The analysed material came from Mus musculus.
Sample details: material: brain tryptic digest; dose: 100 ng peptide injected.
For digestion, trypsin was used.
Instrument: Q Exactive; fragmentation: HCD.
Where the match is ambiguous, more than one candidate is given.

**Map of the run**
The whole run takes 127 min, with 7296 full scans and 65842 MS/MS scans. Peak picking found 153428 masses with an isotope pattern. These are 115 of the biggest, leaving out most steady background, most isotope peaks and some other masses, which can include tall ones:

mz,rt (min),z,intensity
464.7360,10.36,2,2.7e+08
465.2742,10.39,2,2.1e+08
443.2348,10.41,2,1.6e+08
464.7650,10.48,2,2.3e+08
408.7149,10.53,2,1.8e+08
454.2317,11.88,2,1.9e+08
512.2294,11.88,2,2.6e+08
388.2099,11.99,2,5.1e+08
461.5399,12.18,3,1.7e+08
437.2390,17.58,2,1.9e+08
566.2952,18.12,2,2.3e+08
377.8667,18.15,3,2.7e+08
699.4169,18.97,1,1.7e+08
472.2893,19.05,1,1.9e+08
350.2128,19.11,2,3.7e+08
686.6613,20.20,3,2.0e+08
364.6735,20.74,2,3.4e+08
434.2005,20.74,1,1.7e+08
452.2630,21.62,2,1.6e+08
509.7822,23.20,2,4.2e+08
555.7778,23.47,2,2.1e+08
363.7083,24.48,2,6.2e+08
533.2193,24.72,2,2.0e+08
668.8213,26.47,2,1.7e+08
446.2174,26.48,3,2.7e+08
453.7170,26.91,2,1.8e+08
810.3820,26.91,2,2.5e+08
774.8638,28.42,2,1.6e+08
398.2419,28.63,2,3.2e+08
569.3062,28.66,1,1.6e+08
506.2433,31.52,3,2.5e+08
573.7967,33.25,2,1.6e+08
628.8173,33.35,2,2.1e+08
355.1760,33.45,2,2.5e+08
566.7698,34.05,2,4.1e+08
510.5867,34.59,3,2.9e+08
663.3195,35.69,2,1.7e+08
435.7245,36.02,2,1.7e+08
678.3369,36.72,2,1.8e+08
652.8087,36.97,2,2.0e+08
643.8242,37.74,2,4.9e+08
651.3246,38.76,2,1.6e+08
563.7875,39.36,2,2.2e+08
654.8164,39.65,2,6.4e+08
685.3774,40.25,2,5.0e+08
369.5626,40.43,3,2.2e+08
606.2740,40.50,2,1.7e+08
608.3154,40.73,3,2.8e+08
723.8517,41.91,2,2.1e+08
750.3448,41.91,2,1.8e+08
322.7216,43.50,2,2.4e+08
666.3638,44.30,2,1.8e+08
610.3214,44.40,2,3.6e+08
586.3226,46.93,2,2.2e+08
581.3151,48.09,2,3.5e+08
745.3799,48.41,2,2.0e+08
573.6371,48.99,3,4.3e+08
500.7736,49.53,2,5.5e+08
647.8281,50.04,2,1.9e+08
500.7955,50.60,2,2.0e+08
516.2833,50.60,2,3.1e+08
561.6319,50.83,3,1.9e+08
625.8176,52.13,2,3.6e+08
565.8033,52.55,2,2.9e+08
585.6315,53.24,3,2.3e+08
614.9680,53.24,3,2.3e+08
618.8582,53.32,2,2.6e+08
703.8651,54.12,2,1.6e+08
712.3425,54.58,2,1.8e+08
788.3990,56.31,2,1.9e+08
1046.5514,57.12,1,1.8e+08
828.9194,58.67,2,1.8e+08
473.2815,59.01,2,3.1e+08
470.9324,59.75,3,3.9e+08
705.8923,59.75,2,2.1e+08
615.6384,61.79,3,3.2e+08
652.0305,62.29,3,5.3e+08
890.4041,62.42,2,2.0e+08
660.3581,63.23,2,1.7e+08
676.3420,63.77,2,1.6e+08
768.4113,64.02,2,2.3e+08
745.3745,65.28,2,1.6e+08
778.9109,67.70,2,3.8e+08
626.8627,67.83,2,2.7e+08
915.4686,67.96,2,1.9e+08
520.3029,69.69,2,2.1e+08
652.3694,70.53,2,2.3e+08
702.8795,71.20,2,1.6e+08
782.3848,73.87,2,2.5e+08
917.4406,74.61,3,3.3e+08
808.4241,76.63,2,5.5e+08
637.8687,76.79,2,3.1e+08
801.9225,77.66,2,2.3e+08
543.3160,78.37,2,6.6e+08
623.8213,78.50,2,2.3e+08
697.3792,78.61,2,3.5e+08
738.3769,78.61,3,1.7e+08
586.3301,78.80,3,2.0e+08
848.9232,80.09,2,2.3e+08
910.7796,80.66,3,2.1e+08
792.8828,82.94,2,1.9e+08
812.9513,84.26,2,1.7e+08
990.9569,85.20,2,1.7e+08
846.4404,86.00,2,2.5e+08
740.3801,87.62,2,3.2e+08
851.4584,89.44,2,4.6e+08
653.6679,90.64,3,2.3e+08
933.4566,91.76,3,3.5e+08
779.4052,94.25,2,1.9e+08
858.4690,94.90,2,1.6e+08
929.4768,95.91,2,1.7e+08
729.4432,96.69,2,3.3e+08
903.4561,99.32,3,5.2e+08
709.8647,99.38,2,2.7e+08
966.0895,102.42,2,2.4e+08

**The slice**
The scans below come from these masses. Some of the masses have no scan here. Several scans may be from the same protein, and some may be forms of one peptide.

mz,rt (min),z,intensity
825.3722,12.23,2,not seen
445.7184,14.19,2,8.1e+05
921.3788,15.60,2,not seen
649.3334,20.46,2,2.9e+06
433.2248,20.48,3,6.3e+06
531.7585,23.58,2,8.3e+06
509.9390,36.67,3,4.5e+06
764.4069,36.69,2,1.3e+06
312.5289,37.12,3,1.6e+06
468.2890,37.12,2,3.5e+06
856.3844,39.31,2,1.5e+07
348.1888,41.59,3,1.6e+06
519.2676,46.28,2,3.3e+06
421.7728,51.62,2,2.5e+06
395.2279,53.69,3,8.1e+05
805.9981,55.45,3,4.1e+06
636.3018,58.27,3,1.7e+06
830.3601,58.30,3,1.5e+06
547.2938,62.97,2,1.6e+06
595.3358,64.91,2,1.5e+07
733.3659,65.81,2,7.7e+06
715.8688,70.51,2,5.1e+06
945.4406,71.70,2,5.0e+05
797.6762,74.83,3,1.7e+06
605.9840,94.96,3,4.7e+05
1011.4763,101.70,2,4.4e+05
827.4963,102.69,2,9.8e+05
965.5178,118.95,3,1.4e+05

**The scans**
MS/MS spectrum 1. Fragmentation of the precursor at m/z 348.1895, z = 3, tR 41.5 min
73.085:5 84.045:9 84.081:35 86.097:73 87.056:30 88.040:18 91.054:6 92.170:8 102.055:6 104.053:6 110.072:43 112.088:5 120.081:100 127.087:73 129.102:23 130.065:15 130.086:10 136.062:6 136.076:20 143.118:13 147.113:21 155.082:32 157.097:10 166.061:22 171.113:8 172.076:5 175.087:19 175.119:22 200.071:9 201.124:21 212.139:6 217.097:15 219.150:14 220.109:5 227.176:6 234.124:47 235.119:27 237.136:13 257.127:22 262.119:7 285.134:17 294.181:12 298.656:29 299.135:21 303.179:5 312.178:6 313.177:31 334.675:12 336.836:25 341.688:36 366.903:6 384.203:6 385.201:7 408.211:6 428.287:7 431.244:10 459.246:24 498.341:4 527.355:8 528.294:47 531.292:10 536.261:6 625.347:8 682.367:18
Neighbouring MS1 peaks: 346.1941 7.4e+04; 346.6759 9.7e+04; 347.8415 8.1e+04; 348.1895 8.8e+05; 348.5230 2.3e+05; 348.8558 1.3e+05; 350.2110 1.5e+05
Best candidate: NFVGPPHFK (very high)
Source protein: Cytoplasmic FMR1-interacting protein 2 (Cyfip2, Q5SQX6)
Explained peaks: 84.081 -> imm(K-NH3); 87.056 -> a_1+; 110.072 -> imm(H); 120.081 -> imm(F); 129.102 -> y_1-H2O+; 130.086 -> y_1-NH3+; 147.113 -> y_1+; 234.124 -> a_2+; 262.119 -> b_2+; 294.181 -> y_2+; 313.177 -> y_5++; 341.688 -> y_6++; 431.244 -> y_3+; 528.294 -> y_4+; 625.347 -> y_5+; 682.367 -> y_6+

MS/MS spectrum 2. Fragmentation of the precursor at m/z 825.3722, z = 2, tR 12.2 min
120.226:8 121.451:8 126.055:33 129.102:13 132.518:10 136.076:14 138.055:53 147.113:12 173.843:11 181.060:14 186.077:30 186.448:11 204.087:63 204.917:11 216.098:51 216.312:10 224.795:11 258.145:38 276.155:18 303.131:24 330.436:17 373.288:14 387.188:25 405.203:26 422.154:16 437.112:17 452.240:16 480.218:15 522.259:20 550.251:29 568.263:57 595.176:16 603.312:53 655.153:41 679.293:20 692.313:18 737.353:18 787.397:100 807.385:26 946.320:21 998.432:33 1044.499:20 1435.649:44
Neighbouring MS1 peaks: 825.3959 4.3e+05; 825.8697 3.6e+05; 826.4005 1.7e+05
Best candidate: SQSSDTEQPSPTSGGGK (high)
Source protein: Eukaryotic translation initiation factor 4B (Eif4b, Q8BGD9)
Explained peaks: 129.102 -> y_1-H2O+; 147.113 -> y_1+; 216.098 -> b_2+; 303.131 -> b_3+; 603.312 -> y_7+; 787.397 -> y_9+; 1044.499 -> y_11+

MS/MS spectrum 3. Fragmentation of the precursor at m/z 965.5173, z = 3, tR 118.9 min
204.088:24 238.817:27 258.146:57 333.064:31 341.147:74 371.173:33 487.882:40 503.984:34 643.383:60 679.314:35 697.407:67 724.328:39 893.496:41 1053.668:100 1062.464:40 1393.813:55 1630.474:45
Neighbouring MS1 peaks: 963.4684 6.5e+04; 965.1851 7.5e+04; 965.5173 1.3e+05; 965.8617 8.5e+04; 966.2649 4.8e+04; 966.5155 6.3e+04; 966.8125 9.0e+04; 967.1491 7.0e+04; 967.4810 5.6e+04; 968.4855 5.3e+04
Best candidate: SVAFPC(+57.02)ISTGIYGFPNEPAAVIALGTIK as its M+1 isotope (low)
Source protein: ADP-ribose glycohydrolase MACROD2 (Macrod2, Q3UYG8), if the peptide is right
Explained peaks: 258.146 -> b_3+; 341.147 -> int(PNE); 371.173 -> int(PC(+57.02)I); 697.407 -> y_14++; 1053.668 -> y_11+; 1393.813 -> y_14+

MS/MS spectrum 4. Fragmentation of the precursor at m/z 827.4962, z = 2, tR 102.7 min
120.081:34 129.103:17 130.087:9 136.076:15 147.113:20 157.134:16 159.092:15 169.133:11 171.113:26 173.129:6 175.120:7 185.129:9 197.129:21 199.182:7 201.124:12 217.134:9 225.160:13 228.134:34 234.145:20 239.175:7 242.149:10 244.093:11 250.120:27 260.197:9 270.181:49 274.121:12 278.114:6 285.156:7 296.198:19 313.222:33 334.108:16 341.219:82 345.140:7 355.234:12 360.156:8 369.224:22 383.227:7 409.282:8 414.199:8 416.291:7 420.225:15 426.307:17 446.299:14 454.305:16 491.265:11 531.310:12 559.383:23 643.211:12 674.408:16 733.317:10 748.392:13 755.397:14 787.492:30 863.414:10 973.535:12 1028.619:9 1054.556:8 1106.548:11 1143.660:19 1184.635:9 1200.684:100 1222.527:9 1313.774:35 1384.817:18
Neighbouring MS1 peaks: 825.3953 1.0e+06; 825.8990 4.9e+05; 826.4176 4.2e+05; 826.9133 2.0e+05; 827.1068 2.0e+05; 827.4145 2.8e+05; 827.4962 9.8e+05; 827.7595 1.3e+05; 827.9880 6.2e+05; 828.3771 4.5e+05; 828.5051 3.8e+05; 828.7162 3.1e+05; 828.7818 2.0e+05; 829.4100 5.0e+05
Best candidate: IGVAIGDQILDLSVIK (very high)
Source protein: Fumarylacetoacetase (Fah, P35505)
Explained peaks: 129.103 -> y_1-H2O+; 130.087 -> y_1-NH3+; 147.113 -> y_1+; 157.134 -> int(AI-CO); 171.113 -> b_2+; 173.129 -> int(LS-CO); 185.129 -> int(AI); 201.124 -> int(LS); 228.134 -> int(GVA); 242.149 -> int(QI); 244.093 -> int(DQ); 260.197 -> y_2+; 270.181 -> b_3+; 313.222 -> a_4+; 341.219 -> b_4+; 355.234 -> int(QIL); 414.199 -> int(IGDQ); 426.307 -> a_5+; 446.299 -> y_4+; 454.305 -> b_5+; 559.383 -> y_5+; 674.408 -> y_6+; 787.492 -> y_7+; 1143.660 -> y_10+; 1200.684 -> y_11+; 1313.774 -> y_12+; 1384.817 -> y_13+

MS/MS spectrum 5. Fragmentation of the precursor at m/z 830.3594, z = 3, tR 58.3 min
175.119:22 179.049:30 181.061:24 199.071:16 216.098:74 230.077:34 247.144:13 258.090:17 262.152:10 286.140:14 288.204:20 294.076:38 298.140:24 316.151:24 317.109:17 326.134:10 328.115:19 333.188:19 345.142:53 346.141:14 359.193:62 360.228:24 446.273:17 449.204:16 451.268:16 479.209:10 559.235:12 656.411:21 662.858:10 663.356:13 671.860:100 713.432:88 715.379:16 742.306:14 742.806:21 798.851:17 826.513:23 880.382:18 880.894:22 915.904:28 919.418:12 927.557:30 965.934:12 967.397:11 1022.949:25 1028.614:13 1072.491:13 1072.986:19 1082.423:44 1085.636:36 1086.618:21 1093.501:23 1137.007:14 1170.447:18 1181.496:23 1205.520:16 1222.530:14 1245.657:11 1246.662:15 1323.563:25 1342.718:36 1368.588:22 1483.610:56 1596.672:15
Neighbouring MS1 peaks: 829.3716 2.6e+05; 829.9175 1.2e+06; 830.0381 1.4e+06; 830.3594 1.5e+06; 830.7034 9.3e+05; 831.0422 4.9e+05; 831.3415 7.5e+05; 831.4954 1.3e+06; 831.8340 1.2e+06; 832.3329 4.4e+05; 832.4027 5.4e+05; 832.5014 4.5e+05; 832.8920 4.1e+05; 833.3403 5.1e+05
Best candidate: SQEVDVAYIC(+57.02)TESSSHEDYIR as its M+1 isotope (high)
Source protein: Biliverdin reductase A (Blvra, Q9CY64)
Explained peaks: 175.119 -> y_1+; 199.071 -> b_2-NH3+; 216.098 -> b_2+; 286.140 -> int(DVA); 288.204 -> y_2+; 328.115 -> b_3-NH3+; 345.142 -> b_3+; 449.204 -> int(DVAY); 451.268 -> y_3+; 559.235 -> b_5+; 742.306 -> y_12++; 742.806 -> y_12++ iso1; 798.851 -> y_13++; 880.382 -> y_14++; 915.904 -> y_15++; 919.418 -> y_7+; 1022.949 -> y_17++; 1072.491 -> y_18++; 1072.986 -> y_18++ iso1; 1093.501 -> y_9+; 1137.007 -> y_19++; 1205.520 -> y_10-NH3+; 1222.530 -> y_10+; 1323.563 -> y_11+; 1483.610 -> y_12+; 1596.672 -> y_13+

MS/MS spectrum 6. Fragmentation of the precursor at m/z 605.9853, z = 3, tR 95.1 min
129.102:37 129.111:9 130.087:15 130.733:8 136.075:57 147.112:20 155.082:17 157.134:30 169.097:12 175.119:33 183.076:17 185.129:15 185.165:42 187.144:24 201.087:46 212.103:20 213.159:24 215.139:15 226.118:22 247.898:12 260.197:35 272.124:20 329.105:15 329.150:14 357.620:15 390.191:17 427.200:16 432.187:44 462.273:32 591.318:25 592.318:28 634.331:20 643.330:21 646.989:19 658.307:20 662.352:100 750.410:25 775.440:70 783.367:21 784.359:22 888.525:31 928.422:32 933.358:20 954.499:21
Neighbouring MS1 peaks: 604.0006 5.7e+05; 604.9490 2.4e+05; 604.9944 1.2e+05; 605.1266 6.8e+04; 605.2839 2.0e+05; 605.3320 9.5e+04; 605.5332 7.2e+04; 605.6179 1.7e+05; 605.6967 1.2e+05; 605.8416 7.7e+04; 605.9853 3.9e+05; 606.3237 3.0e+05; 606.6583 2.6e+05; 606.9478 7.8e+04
Best candidate: (+57.02)-GPGYPQAEALLAEAMLK (low)
Source protein: Endophilin-A1 (Sh3gl2, Q62420), if the peptide is right
Explained peaks: 129.102 -> y_1-H2O+; 130.087 -> y_1-NH3+; 136.075 -> imm(Y); 147.112 -> y_1+; 155.082 -> int(PG); 157.134 -> int(AL-CO); 183.076 -> int(AE-H2O); 185.129 -> int(AL); 201.087 -> int(AE); 212.103 -> b_2+; 226.118 -> int(PQ); 260.197 -> y_2+; 272.124 -> int(AEA); 432.187 -> b_4+; 462.273 -> y_4+; 591.318 -> y_5+; 662.352 -> y_6+; 775.440 -> y_7+; 888.525 -> y_8+; 928.422 -> b_9+

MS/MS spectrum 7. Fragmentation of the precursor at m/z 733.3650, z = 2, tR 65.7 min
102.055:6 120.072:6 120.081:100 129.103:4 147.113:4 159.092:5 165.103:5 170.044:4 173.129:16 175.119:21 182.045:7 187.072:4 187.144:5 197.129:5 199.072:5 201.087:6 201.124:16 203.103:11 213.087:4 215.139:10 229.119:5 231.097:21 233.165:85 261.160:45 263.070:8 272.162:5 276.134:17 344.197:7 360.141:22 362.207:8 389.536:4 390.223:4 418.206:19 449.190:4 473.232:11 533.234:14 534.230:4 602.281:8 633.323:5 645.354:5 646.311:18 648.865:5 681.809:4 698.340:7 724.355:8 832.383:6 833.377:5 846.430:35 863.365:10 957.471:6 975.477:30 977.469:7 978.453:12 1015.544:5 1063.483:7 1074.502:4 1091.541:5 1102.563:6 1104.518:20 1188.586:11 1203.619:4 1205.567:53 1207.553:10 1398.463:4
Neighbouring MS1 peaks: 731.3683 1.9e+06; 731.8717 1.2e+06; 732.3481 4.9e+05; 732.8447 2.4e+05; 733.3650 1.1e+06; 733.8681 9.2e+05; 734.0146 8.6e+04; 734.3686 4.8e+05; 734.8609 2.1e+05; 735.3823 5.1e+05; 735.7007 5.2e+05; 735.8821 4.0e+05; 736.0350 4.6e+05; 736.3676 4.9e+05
Best candidate: FLTEELSLDQDR (very high)
Source protein: D-dopachrome decarboxylase (Ddt, O35215)
Explained peaks: 102.055 -> imm(E); 120.081 -> imm(F); 175.119 -> y_1+; 187.144 -> int(LT-CO); 197.129 -> int(LT-H2O); 203.103 -> int(TE-CO); 213.087 -> int(TE-H2O); 215.139 -> int(LT); 229.119 -> int(LD); 231.097 -> int(TE); 233.165 -> a_2+; 261.160 -> b_2+; 344.197 -> b_3-H2O+; 360.141 -> int(TEE); 362.207 -> b_3+; 418.206 -> y_3+; 533.234 -> y_4+; 602.281 -> b_5-H2O+; 646.311 -> y_5+; 724.355 -> prec-H2O++; 846.430 -> y_7+; 957.471 -> y_8-H2O+; 975.477 -> y_8+; 1104.518 -> y_9+; 1205.567 -> y_10+
Probably mixed in: SLAESIDDALNC(+57.02)R [z=2] - 201.124 -> b_2+; 272.162 -> b_3+; 449.190 -> y_3+; 863.365 -> y_7+; 1063.483 -> y_9+

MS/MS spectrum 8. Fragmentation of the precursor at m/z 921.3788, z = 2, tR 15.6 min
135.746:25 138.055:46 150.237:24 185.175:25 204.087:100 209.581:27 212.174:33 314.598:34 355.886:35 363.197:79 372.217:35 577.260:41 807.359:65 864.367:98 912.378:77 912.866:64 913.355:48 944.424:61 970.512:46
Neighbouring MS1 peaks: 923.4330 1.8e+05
Best candidate: DSEGWDHAHGGGTGDTSR (low)
Source protein: Rabphilin-3A (Rph3a, P47708), if the peptide is right
Explained peaks: 363.197 -> y_3+; 807.359 -> y_9+; 912.378 -> prec-H2O++; 912.866 -> prec-NH3++; 944.424 -> y_10+

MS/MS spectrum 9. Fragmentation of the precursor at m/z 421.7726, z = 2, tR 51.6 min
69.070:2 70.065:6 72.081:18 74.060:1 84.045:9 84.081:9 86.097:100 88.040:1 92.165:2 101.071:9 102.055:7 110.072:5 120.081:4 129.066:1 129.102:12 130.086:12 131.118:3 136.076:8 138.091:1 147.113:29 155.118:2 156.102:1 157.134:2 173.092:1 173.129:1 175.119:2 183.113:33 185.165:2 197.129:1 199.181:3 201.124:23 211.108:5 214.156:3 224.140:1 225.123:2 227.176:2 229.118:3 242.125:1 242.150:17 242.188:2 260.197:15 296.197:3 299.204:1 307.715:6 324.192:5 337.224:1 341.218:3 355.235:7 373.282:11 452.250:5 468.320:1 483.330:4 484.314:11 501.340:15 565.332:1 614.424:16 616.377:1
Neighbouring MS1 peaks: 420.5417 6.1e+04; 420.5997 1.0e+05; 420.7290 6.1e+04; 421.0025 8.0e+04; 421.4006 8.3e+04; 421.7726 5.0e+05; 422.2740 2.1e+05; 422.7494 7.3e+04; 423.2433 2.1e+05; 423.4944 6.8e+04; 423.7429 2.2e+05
Best candidate: EVIQILK (high) / EVLQILK (very low)
Source protein: Sodium/calcium exchanger 2 (Slc8a2, Q8K596) (or a close relative)
Explained peaks under the best match: 72.081 -> imm(V); 84.045 -> imm(E-H2O); 84.081 -> imm(K-NH3); 86.097 -> imm(L/I); 101.071 -> imm(Q); 102.055 -> a_1+; 129.102 -> y_1-H2O+; 130.086 -> y_1-NH3+; 147.113 -> y_1+; 199.181 -> int(IL-CO); 201.124 -> a_2+; 211.108 -> b_2-H2O+; 214.156 -> int(IQ-CO); 227.176 -> int(IL); 229.118 -> b_2+; 242.150 -> int(IQ); 242.188 -> y_2-H2O+; 260.197 -> y_2+; 299.204 -> y_5-NH3++; 307.715 -> y_5++; 324.192 -> b_3-H2O+; 341.218 -> int(VIQ); 355.235 -> int(IQI); 373.282 -> y_3+; 452.250 -> b_4-H2O+; 468.320 -> int(IQIL); 483.330 -> y_4-H2O+; 484.314 -> y_4-NH3+; 501.340 -> y_4+; 565.332 -> b_5-H2O+; 614.424 -> y_5+

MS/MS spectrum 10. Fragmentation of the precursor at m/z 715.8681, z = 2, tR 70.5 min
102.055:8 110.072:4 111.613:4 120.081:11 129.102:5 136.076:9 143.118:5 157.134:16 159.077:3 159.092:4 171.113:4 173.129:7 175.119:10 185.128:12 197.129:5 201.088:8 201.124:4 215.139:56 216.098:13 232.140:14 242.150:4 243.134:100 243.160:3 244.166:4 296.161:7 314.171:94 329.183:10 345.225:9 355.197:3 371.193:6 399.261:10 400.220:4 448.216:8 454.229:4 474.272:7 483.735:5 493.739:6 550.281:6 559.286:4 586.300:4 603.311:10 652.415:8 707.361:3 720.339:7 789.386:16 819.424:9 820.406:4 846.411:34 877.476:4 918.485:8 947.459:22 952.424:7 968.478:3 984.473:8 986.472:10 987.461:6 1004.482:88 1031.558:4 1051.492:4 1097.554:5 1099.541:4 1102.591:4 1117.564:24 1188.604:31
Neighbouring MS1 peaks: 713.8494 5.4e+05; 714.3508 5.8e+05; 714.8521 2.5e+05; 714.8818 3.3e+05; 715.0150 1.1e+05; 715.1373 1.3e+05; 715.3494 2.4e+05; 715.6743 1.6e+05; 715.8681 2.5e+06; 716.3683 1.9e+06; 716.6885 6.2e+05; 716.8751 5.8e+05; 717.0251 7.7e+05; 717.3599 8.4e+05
Best candidate: LEALGTGWEELGR (very high)
Source protein: Spectrin beta chain (Sptbn2, Q68FG2)
Explained peaks: 102.055 -> imm(E); 143.118 -> int(LG-CO); 157.134 -> int(AL-CO); 159.077 -> int(GT); 159.092 -> imm(W); 171.113 -> int(LG); 175.119 -> y_1+; 185.128 -> int(AL); 201.088 -> int(EA); 215.139 -> a_2+; 216.098 -> int(GTG); 232.140 -> y_2+; 242.150 -> int(ALG); 243.134 -> b_2+; 296.161 -> b_3-H2O+; 314.171 -> b_3+; 329.183 -> int(LGTG); 345.225 -> y_3+; 371.193 -> int(EALG); 474.272 -> y_4+; 493.739 -> y_9-H2O++; 550.281 -> y_10-H2O++; 559.286 -> y_10++; 603.311 -> y_5+; 707.361 -> prec-NH3++; 789.386 -> y_6+; 846.411 -> y_7+; 947.459 -> y_8+; 986.472 -> y_9-H2O+; 987.461 -> y_9-NH3+; 1004.482 -> y_9+; 1117.564 -> y_10+; 1188.604 -> y_11+

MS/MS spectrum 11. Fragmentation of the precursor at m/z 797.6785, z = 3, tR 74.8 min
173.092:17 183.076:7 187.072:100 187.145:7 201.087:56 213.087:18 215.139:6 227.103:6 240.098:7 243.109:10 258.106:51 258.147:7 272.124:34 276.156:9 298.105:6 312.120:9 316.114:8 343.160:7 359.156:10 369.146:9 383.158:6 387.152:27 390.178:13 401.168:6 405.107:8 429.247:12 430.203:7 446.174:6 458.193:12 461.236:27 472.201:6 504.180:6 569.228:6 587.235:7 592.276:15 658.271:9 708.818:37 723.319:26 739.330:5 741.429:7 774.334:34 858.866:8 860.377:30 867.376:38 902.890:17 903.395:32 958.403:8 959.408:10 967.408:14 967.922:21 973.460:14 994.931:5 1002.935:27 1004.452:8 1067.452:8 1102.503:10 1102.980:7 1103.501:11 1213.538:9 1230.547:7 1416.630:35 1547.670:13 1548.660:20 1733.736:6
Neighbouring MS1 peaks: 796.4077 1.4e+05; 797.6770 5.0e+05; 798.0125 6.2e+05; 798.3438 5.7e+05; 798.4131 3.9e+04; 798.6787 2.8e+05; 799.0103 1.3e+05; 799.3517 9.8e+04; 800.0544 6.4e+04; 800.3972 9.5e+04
Best candidate: DAAEAEAWMGEQELHMMGQEK (very high)
Source protein: Spectrin beta chain (Sptbn2, Q68FG2)
Explained peaks: 173.092 -> int(AE-CO); 183.076 -> int(AE-H2O); 187.072 -> b_2+; 201.087 -> int(AE); 240.098 -> b_3-H2O+; 258.106 -> b_3+; 258.147 -> y_2-H2O+; 272.124 -> int(AAE); 276.156 -> y_2+; 343.160 -> int(AAEA); 359.156 -> a_4+; 369.146 -> b_4-H2O+; 387.152 -> b_4+; 401.168 -> int(AEAE); 446.174 -> int(MGEQ); 458.193 -> b_5+; 461.236 -> y_4+; 569.228 -> b_6-H2O+; 587.235 -> b_6+; 592.276 -> y_5+; 658.271 -> b_7+; 708.818 -> y_12++; 723.319 -> y_6+; 774.334 -> y_13++; 858.866 -> y_14-NH3++; 860.377 -> y_7+; 867.376 -> y_14++; 902.890 -> y_15++; 903.395 -> y_15++ iso1; 958.403 -> y_16-H2O++; 967.408 -> y_16++; 973.460 -> y_8+; 1002.935 -> y_17++; 1067.452 -> y_18++; 1102.503 -> y_9+; 1102.980 -> y_19++; 1103.501 -> y_9+ iso1; 1213.538 -> y_10-NH3+; 1230.547 -> y_10+; 1416.630 -> y_12+; 1547.670 -> y_13+; 1548.660 -> y_13+ iso1; 1733.736 -> y_14+

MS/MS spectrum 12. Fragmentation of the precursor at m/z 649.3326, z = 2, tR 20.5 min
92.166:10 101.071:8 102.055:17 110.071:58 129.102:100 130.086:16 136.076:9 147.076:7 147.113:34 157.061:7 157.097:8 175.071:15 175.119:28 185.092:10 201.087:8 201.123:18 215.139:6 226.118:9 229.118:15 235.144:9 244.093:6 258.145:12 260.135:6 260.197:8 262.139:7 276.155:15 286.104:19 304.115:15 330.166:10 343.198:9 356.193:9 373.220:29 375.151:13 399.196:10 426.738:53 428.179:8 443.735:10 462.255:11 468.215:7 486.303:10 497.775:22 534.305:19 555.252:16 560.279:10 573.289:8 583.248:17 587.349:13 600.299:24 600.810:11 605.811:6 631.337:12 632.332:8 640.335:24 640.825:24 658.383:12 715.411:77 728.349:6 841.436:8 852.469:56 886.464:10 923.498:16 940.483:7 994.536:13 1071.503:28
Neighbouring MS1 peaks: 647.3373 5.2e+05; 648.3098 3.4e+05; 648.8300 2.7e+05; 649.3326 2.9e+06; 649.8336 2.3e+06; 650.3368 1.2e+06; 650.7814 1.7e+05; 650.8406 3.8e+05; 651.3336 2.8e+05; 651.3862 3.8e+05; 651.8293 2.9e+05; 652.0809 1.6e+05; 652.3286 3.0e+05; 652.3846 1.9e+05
Best candidate: SSEAAHGATLPTR (very high)
Source protein: Spectrin beta chain (Sptbn2, Q68FG2)
Explained peaks: 102.055 -> imm(E); 110.071 -> imm(H); 147.076 -> a_2+; 157.061 -> b_2-H2O+; 175.071 -> b_2+; 175.119 -> y_1+; 201.087 -> int(EA); 215.139 -> int(TL); 286.104 -> b_3-H2O+; 304.115 -> b_3+; 356.193 -> y_3-NH3+; 373.220 -> y_3+; 375.151 -> b_4+; 426.738 -> y_8++; 428.179 -> b_5-H2O+; 462.255 -> y_9++; 486.303 -> y_4+; 497.775 -> y_10++; 555.252 -> a_6+; 583.248 -> b_6+; 587.349 -> y_5+; 605.811 -> y_12++; 658.383 -> y_6+; 715.411 -> y_7+; 852.469 -> y_8+; 923.498 -> y_9+; 994.536 -> y_10+
Probably mixed in: VKDDIESLHDK [z=2] - 147.113 -> y_1+; 262.139 -> y_2+; 343.198 -> b_3+; 399.196 -> y_3+; 841.436 -> y_7+; 1071.503 -> y_9+

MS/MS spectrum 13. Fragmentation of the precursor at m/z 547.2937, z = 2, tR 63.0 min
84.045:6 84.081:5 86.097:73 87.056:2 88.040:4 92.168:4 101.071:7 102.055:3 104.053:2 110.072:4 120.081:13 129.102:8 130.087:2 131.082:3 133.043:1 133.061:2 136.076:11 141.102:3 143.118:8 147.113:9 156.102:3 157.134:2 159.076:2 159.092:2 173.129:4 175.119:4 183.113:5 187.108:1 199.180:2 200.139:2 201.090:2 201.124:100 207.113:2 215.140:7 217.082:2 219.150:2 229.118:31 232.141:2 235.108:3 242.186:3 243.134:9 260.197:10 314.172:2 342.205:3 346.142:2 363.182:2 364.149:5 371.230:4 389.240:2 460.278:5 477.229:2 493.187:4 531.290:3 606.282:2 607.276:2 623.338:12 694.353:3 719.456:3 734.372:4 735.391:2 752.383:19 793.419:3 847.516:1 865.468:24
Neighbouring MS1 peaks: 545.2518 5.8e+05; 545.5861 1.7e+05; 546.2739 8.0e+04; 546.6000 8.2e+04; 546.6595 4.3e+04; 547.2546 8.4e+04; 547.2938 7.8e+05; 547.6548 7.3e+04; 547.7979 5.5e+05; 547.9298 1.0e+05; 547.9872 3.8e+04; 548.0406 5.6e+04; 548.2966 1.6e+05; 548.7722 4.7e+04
Best candidate: DIIEYAELK (very high)
Source protein: Cytoplasmic FMR1-interacting protein 2 (Cyfip2, Q5SQX6)
Explained peaks: 84.045 -> imm(E-H2O); 84.081 -> imm(K-NH3); 86.097 -> imm(L/I); 88.040 -> a_1+; 102.055 -> imm(E); 129.102 -> y_1-H2O+; 130.087 -> y_1-NH3+; 136.076 -> imm(Y); 147.113 -> y_1+; 201.124 -> a_2+; 207.113 -> int(YA-CO); 215.140 -> int(IE-CO); 229.118 -> b_2+; 235.108 -> int(YA); 242.186 -> y_2-H2O+; 243.134 -> int(IE); 260.197 -> y_2+; 314.172 -> int(AEL); 342.205 -> b_3+; 346.142 -> int(EYA-H2O); 364.149 -> int(EYA); 371.230 -> y_3-H2O+; 389.240 -> y_3+; 460.278 -> y_4+; 623.338 -> y_5+; 734.372 -> y_6-H2O+; 752.383 -> y_6+; 865.468 -> y_7+

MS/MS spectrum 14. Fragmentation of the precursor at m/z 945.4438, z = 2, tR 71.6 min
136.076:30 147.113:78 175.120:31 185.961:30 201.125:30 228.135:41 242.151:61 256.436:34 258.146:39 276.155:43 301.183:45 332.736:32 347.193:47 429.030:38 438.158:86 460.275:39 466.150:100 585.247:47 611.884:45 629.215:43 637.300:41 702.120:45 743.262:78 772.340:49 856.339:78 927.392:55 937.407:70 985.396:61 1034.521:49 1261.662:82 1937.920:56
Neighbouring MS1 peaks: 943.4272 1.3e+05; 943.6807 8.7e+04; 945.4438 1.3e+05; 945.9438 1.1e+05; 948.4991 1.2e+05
Best candidate: C(+57.02)N(-17.03)AHYNLQNAFNLAEK (moderate)
Source protein: Spectrin beta chain (Sptbn2, Q68FG2), if the peptide is right
Explained peaks: 136.076 -> imm(Y); 147.113 -> y_1+; 228.135 -> int(NL); 242.151 -> int(LQ); 258.146 -> y_2-H2O+; 276.155 -> y_2+; 347.193 -> y_3+; 438.158 -> a_4+; 460.275 -> y_4+; 466.150 -> b_4+; 585.247 -> b_10++; 629.215 -> b_5+; 743.262 -> b_6+; 772.340 -> b_13++; 856.339 -> b_7+; 1034.521 -> y_9+; 1261.662 -> y_11+

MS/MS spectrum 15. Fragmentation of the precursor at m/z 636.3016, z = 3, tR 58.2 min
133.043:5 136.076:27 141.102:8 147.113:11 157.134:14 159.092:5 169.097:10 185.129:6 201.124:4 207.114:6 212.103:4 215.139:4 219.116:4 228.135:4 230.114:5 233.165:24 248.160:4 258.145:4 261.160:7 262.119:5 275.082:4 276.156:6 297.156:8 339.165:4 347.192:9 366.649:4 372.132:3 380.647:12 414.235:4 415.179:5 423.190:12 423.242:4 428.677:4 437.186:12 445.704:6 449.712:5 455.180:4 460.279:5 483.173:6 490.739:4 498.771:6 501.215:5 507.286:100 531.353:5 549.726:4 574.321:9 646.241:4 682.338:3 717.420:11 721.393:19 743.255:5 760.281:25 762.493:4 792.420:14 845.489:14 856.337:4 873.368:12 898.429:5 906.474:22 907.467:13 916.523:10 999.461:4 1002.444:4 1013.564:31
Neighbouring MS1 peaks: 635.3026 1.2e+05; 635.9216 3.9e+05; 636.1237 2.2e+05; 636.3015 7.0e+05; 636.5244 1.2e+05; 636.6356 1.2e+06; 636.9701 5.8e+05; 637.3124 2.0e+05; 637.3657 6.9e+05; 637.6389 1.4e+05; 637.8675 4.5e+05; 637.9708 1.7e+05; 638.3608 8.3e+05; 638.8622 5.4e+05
Best candidate: C(+57.02)NAHYNLQNAFNLAEK (very high)
Source protein: Spectrin beta chain (Sptbn2, Q68FG2)
Explained peaks: 133.043 -> a_1+; 136.076 -> imm(Y); 147.113 -> y_1+; 258.145 -> y_2-H2O+; 275.082 -> b_2+; 276.156 -> y_2+; 347.192 -> y_3+; 372.132 -> b_6-NH3++; 380.647 -> b_6++; 428.677 -> b_7-NH3++; 437.186 -> b_7++; 455.180 -> a_4+; 460.279 -> y_4+; 483.173 -> b_4+; 501.215 -> b_8++; 549.726 -> b_9-NH3++; 574.321 -> y_5+; 646.241 -> b_5+; 721.393 -> y_6+; 743.255 -> b_6-NH3+; 760.281 -> b_6+; 792.420 -> y_7+; 856.337 -> b_7-NH3+; 873.368 -> b_7+; 906.474 -> y_8+

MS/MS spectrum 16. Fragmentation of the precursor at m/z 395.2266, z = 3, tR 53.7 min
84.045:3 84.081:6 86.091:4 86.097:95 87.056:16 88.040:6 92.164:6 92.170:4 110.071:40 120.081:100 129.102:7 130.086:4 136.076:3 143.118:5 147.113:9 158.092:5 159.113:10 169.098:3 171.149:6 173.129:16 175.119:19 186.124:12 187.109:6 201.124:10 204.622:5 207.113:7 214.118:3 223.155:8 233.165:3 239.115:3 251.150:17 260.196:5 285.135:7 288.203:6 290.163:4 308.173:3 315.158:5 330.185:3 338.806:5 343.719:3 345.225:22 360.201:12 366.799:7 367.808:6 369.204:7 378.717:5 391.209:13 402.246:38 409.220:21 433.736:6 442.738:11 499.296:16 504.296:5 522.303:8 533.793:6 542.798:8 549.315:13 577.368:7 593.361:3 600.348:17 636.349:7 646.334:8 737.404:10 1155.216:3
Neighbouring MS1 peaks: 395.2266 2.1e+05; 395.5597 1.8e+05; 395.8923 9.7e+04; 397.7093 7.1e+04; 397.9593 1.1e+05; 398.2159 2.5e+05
Best candidate: VSLFHTPNLR (very high)
Source protein: CDP-diacylglycerol--glycerol-3-phosphate 3-phosphatidyltransferase, mitochondrial (Pgs1, Q8BHF7)
Explained peaks: 86.097 -> imm(L/I); 87.056 -> imm(N); 110.071 -> imm(H); 120.081 -> imm(F); 158.092 -> y_1-NH3+; 159.113 -> a_2+; 169.098 -> b_2-H2O+; 173.129 -> int(SL-CO); 175.119 -> y_1+; 187.109 -> b_2+; 201.124 -> int(SL); 239.115 -> int(HT); 285.135 -> int(FH); 288.203 -> y_2+; 360.201 -> y_6-H2O++; 369.204 -> y_6++; 402.246 -> y_3+; 433.736 -> y_7-H2O++; 442.738 -> y_7++; 499.296 -> y_4+; 533.793 -> y_9-H2O++; 542.798 -> y_9++; 600.348 -> y_5+; 737.404 -> y_6+

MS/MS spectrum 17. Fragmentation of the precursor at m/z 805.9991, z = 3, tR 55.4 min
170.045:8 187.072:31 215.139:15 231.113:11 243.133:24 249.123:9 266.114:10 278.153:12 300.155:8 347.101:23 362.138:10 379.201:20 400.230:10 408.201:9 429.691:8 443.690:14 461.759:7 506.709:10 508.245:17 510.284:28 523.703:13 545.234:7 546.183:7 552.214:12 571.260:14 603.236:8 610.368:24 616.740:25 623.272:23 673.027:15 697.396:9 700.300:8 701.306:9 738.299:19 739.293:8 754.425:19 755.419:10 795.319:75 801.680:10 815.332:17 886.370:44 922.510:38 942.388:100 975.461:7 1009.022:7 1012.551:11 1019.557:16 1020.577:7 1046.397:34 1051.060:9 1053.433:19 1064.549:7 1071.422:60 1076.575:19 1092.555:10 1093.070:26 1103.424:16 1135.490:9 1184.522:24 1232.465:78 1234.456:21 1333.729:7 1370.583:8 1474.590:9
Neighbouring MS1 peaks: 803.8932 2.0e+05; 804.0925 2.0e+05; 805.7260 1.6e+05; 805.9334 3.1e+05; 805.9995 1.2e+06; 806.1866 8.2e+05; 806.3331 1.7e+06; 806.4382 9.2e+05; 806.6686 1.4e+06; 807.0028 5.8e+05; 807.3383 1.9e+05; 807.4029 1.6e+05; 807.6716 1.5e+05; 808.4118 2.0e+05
Best candidate: GGGVHYEDAC(+57.02)GELEFGDDETMK (very high)
Source protein: Sodium/calcium exchanger 2 (Slc8a2, Q8K596)
Explained peaks: 187.072 -> int(DA); 215.139 -> int(EL-CO); 243.133 -> int(EL); 278.153 -> y_2+; 300.155 -> int(GEL); 347.101 -> int(DAC(+57.02)); 362.138 -> int(ETM); 379.201 -> y_3+; 408.201 -> b_5+; 443.690 -> b_9++; 508.245 -> y_4+; 523.703 -> b_10++; 552.214 -> b_11++; 571.260 -> b_6+; 616.740 -> b_12++; 623.272 -> y_5+; 700.300 -> b_7+; 738.299 -> y_6+; 795.319 -> y_7+; 815.332 -> b_8+; 886.370 -> b_9+; 942.388 -> y_8+; 1046.397 -> b_10+; 1053.433 -> y_9-H2O+; 1071.422 -> y_9+; 1103.424 -> b_11+; 1184.522 -> y_10+; 1232.465 -> b_12+; 1370.583 -> y_12+; 1474.590 -> b_14+

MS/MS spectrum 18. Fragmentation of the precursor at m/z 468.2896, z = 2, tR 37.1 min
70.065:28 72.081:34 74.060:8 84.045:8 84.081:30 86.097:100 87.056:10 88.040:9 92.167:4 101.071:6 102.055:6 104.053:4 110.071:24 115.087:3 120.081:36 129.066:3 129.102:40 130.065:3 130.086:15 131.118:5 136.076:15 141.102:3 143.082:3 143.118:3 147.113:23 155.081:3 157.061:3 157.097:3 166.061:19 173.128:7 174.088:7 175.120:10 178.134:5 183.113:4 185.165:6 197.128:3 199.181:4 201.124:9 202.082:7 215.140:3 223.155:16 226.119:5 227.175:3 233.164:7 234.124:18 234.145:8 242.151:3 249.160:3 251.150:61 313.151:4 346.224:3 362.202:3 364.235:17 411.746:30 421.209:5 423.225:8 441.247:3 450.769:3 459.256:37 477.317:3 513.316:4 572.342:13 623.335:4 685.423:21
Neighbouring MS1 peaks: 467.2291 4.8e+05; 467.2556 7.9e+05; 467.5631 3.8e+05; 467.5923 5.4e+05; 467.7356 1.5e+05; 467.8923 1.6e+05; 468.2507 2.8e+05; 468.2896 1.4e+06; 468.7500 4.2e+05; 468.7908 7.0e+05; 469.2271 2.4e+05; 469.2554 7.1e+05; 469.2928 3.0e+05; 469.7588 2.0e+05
Best candidate: LHLLPGASK (very high)
Source protein: Rabphilin-3A (Rph3a, P47708) (or a close relative)
Explained peaks: 70.065 -> imm(P); 84.081 -> imm(K-NH3); 86.097 -> imm(L/I); 101.071 -> int(GA-CO); 110.071 -> imm(H); 129.066 -> int(GA); 129.102 -> y_1-H2O+; 130.086 -> y_1-NH3+; 147.113 -> y_1+; 155.081 -> int(PG); 199.181 -> int(LL-CO); 223.155 -> a_2+; 226.119 -> int(PGA); 227.175 -> int(LL); 234.145 -> y_2+; 251.150 -> b_2+; 313.151 -> int(PGAS); 346.224 -> b_3-H2O+; 362.202 -> y_4+; 364.235 -> b_3+; 411.746 -> y_8++; 441.247 -> y_5-H2O+; 459.256 -> y_5+; 477.317 -> b_4+; 572.342 -> y_6+; 685.423 -> y_7+

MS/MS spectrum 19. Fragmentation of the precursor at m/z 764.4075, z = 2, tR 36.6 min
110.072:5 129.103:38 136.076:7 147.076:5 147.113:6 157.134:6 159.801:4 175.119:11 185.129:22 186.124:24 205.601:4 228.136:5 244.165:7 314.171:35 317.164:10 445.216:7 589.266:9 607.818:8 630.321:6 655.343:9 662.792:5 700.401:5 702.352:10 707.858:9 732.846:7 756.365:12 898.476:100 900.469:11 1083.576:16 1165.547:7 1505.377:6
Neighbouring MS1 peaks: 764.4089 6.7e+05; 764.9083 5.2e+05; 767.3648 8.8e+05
Best candidate: IAEMGKPVLGENNR (very high)
Source protein: Sodium/calcium exchanger 2 (Slc8a2, Q8K596)
Explained peaks: 157.134 -> a_2+; 175.119 -> y_1+; 185.129 -> b_2+; 186.124 -> int(GK); 314.171 -> b_3+; 317.164 -> int(MGK); 445.216 -> b_4+; 589.266 -> y_5+; 607.818 -> y_11++; 630.321 -> b_6+; 702.352 -> y_6+; 707.858 -> y_13++; 898.476 -> y_8+; 1083.576 -> y_10+

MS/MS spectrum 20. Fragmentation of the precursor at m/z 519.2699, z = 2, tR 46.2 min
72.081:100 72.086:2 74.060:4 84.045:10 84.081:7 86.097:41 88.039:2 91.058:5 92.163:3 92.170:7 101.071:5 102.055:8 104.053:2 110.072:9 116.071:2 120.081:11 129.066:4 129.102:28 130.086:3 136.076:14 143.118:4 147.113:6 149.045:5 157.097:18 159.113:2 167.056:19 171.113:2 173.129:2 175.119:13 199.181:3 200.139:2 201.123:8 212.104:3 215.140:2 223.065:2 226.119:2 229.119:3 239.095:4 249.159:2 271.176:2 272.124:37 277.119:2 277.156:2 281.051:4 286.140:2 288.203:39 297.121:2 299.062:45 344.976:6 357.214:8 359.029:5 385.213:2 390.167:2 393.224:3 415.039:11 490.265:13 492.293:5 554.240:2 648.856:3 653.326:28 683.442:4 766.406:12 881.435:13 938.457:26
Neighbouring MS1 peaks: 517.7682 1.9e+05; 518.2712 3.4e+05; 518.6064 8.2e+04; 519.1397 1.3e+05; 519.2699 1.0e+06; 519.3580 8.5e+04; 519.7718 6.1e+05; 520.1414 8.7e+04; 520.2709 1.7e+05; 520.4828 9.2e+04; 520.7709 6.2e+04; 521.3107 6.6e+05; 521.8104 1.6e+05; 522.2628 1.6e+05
Best candidate: VGDLYSDLR (very high)
Source protein: Spectrin beta chain (Sptbn2, Q68FG2)
Explained peaks: 72.081 -> imm(V); 86.097 -> imm(L/I); 88.039 -> imm(D); 129.102 -> a_2+; 136.076 -> imm(Y); 157.097 -> b_2+; 175.119 -> y_1+; 201.123 -> int(DL-CO); 229.119 -> int(DL); 249.159 -> int(LY-CO); 271.176 -> y_2-NH3+; 272.124 -> b_3+; 277.156 -> int(LY); 286.140 -> int(GDL); 288.203 -> y_2+; 357.214 -> a_4+; 385.213 -> b_4+; 490.265 -> y_4+; 653.326 -> y_5+; 766.406 -> y_6+; 881.435 -> y_7+; 938.457 -> y_8+

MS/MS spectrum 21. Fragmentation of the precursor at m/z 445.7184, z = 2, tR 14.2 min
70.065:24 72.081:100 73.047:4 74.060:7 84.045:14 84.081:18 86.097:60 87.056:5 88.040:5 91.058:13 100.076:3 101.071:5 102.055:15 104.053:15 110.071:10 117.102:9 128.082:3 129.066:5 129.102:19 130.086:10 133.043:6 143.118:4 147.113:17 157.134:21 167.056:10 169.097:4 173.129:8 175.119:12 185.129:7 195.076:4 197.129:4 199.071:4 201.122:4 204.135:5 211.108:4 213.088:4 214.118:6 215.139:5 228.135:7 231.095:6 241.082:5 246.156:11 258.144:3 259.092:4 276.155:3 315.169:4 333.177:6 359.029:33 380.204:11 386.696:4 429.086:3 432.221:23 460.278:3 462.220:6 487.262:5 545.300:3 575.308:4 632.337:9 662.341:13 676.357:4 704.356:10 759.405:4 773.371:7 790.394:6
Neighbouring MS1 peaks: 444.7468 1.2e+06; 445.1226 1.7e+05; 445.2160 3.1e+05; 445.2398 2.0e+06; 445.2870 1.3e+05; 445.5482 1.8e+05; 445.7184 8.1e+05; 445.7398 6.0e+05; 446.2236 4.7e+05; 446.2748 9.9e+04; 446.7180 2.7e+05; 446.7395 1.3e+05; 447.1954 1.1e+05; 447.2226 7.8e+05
Best candidate: EESLGEAR (very high)
Source protein: Spectrin beta chain (Sptbn2, Q68FG2)
Explained peaks: 84.045 -> imm(E-H2O); 86.097 -> imm(L/I); 102.055 -> a_1+; 175.119 -> y_1+; 231.095 -> a_2+; 241.082 -> b_2-H2O+; 246.156 -> y_2+; 258.144 -> int(SLG); 259.092 -> b_2+; 432.221 -> y_4+; 545.300 -> y_5+; 632.337 -> y_6+

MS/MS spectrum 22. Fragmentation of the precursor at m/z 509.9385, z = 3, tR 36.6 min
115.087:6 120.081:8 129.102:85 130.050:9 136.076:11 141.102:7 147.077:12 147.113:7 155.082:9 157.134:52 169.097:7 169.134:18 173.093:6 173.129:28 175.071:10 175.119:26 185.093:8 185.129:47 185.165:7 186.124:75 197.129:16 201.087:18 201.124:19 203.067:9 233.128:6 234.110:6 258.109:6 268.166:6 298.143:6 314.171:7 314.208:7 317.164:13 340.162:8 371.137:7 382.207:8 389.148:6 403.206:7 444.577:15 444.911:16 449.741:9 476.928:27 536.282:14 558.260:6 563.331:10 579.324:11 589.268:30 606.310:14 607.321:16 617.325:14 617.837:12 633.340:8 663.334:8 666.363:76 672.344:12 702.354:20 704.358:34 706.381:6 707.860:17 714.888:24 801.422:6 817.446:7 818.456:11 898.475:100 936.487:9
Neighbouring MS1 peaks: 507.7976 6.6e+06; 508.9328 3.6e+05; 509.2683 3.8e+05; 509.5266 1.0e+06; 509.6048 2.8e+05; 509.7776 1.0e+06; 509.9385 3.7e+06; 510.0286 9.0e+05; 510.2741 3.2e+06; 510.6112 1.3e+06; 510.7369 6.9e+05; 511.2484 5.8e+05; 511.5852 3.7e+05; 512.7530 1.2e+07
The same neutral mass as scan 19, at another charge and at about the same time. Shared peaks include that scan's b_2+, b_3+, y_1+, y_5+, y_6+, y_8+ and y_13++.
Best candidate: IAEMGKPVLGENNR (very high)
Source protein: Sodium/calcium exchanger 2 (Slc8a2, Q8K596)
Explained peaks: 157.134 -> a_2+; 175.119 -> y_1+; 185.129 -> b_2+; 314.171 -> b_3+; 317.164 -> int(MGK); 389.148 -> int(AEMG); 403.206 -> y_3+; 449.741 -> y_8++; 589.268 -> y_5+; 663.334 -> y_12-H2O++; 672.344 -> y_12++; 702.354 -> y_6+; 707.860 -> y_13++; 801.422 -> y_7+; 898.475 -> y_8+

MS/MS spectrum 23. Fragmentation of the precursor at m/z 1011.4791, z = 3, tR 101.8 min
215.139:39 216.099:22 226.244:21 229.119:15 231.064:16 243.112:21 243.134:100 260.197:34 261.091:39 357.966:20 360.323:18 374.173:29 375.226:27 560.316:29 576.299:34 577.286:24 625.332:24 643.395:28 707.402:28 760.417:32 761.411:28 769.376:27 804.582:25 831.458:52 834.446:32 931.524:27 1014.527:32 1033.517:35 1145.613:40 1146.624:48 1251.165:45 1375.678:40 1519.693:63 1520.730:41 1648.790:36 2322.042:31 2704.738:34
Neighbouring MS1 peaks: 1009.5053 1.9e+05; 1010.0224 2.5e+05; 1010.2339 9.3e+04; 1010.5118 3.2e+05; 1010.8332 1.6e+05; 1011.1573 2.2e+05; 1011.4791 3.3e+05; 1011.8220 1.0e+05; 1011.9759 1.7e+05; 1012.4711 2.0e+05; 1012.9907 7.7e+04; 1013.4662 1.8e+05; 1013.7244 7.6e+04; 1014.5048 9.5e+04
Best candidate: no reliable match

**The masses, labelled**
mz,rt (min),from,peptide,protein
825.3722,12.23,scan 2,SQSSDTEQPSPTSGGGK,Eif4b
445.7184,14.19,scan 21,EESLGEAR,Sptbn2
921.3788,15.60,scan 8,DSEGWDHAHGGGTGDTSR (uncertain),"Rph3a, if the peptide is right"
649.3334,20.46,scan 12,SSEAAHGATLPTR,Sptbn2
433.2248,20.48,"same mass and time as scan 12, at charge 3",SSEAAHGATLPTR,Sptbn2
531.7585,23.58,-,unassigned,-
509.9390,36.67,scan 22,IAEMGKPVLGENNR,Slc8a2
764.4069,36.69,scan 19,IAEMGKPVLGENNR,Slc8a2
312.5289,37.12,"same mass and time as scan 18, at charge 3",LHLLPGASK,Rph3a (or a close relative)
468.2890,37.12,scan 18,LHLLPGASK,Rph3a (or a close relative)
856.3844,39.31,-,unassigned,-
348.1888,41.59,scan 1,NFVGPPHFK,Cyfip2
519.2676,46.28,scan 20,VGDLYSDLR,Sptbn2
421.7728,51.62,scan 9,EVIQILK,Slc8a2 (or a close relative)
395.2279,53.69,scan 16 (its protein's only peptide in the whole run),VSLFHTPNLR,Pgs1 (rests on one peptide)
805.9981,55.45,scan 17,GGGVHYEDAC(+57.02)GELEFGDDETMK,Slc8a2
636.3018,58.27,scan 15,C(+57.02)NAHYNLQNAFNLAEK,Sptbn2
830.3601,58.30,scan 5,SQEVDVAYIC(+57.02)TESSSHEDYIR as its M+1 isotope,Blvra
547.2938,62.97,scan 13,DIIEYAELK,Cyfip2
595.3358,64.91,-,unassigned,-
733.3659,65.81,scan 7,FLTEELSLDQDR,Ddt
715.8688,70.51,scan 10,LEALGTGWEELGR,Sptbn2
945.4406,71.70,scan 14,C(+57.02)N(-17.03)AHYNLQNAFNLAEK (uncertain),"Sptbn2, if the peptide is right"
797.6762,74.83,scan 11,DAAEAEAWMGEQELHMMGQEK,Sptbn2
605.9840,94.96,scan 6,(+57.02)-GPGYPQAEALLAEAMLK (uncertain),"Sh3gl2, if the peptide is right"
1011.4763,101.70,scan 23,unassigned,-
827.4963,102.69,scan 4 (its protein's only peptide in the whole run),IGVAIGDQILDLSVIK,Fah (rests on one peptide)
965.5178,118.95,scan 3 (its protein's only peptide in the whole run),SVAFPC(+57.02)ISTGIYGFPNEPAAVIALGTIK as its M+1 isotope (uncertain),"Macrod2, if the peptide is right (rests on one peptide)"

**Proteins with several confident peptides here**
- Scans 1 and 13: 2 peptides of Cytoplasmic FMR1-interacting protein 2 (Cyfip2, Q5SQX6). These scans cover residues 906-914 and 981-989 of its 1253 residues.
- Scans 9, 17, 19 and 22: 3 peptides of Sodium/calcium exchanger 2 (Slc8a2, Q8K596). These scans cover residues 314-320, 568-589 and 645-658 of its 921 residues. 1 of the peptides could also come from a close relative.
- Scans 10, 11, 12, 15, 20 and 21: 6 peptides of Spectrin beta chain (Sptbn2, Q68FG2). These scans cover residues 78-86, 231-246, 1058-1065, 1147-1159, 1596-1616 and 2199-2211 of its 2388 residues. Scan 14 may belong here too.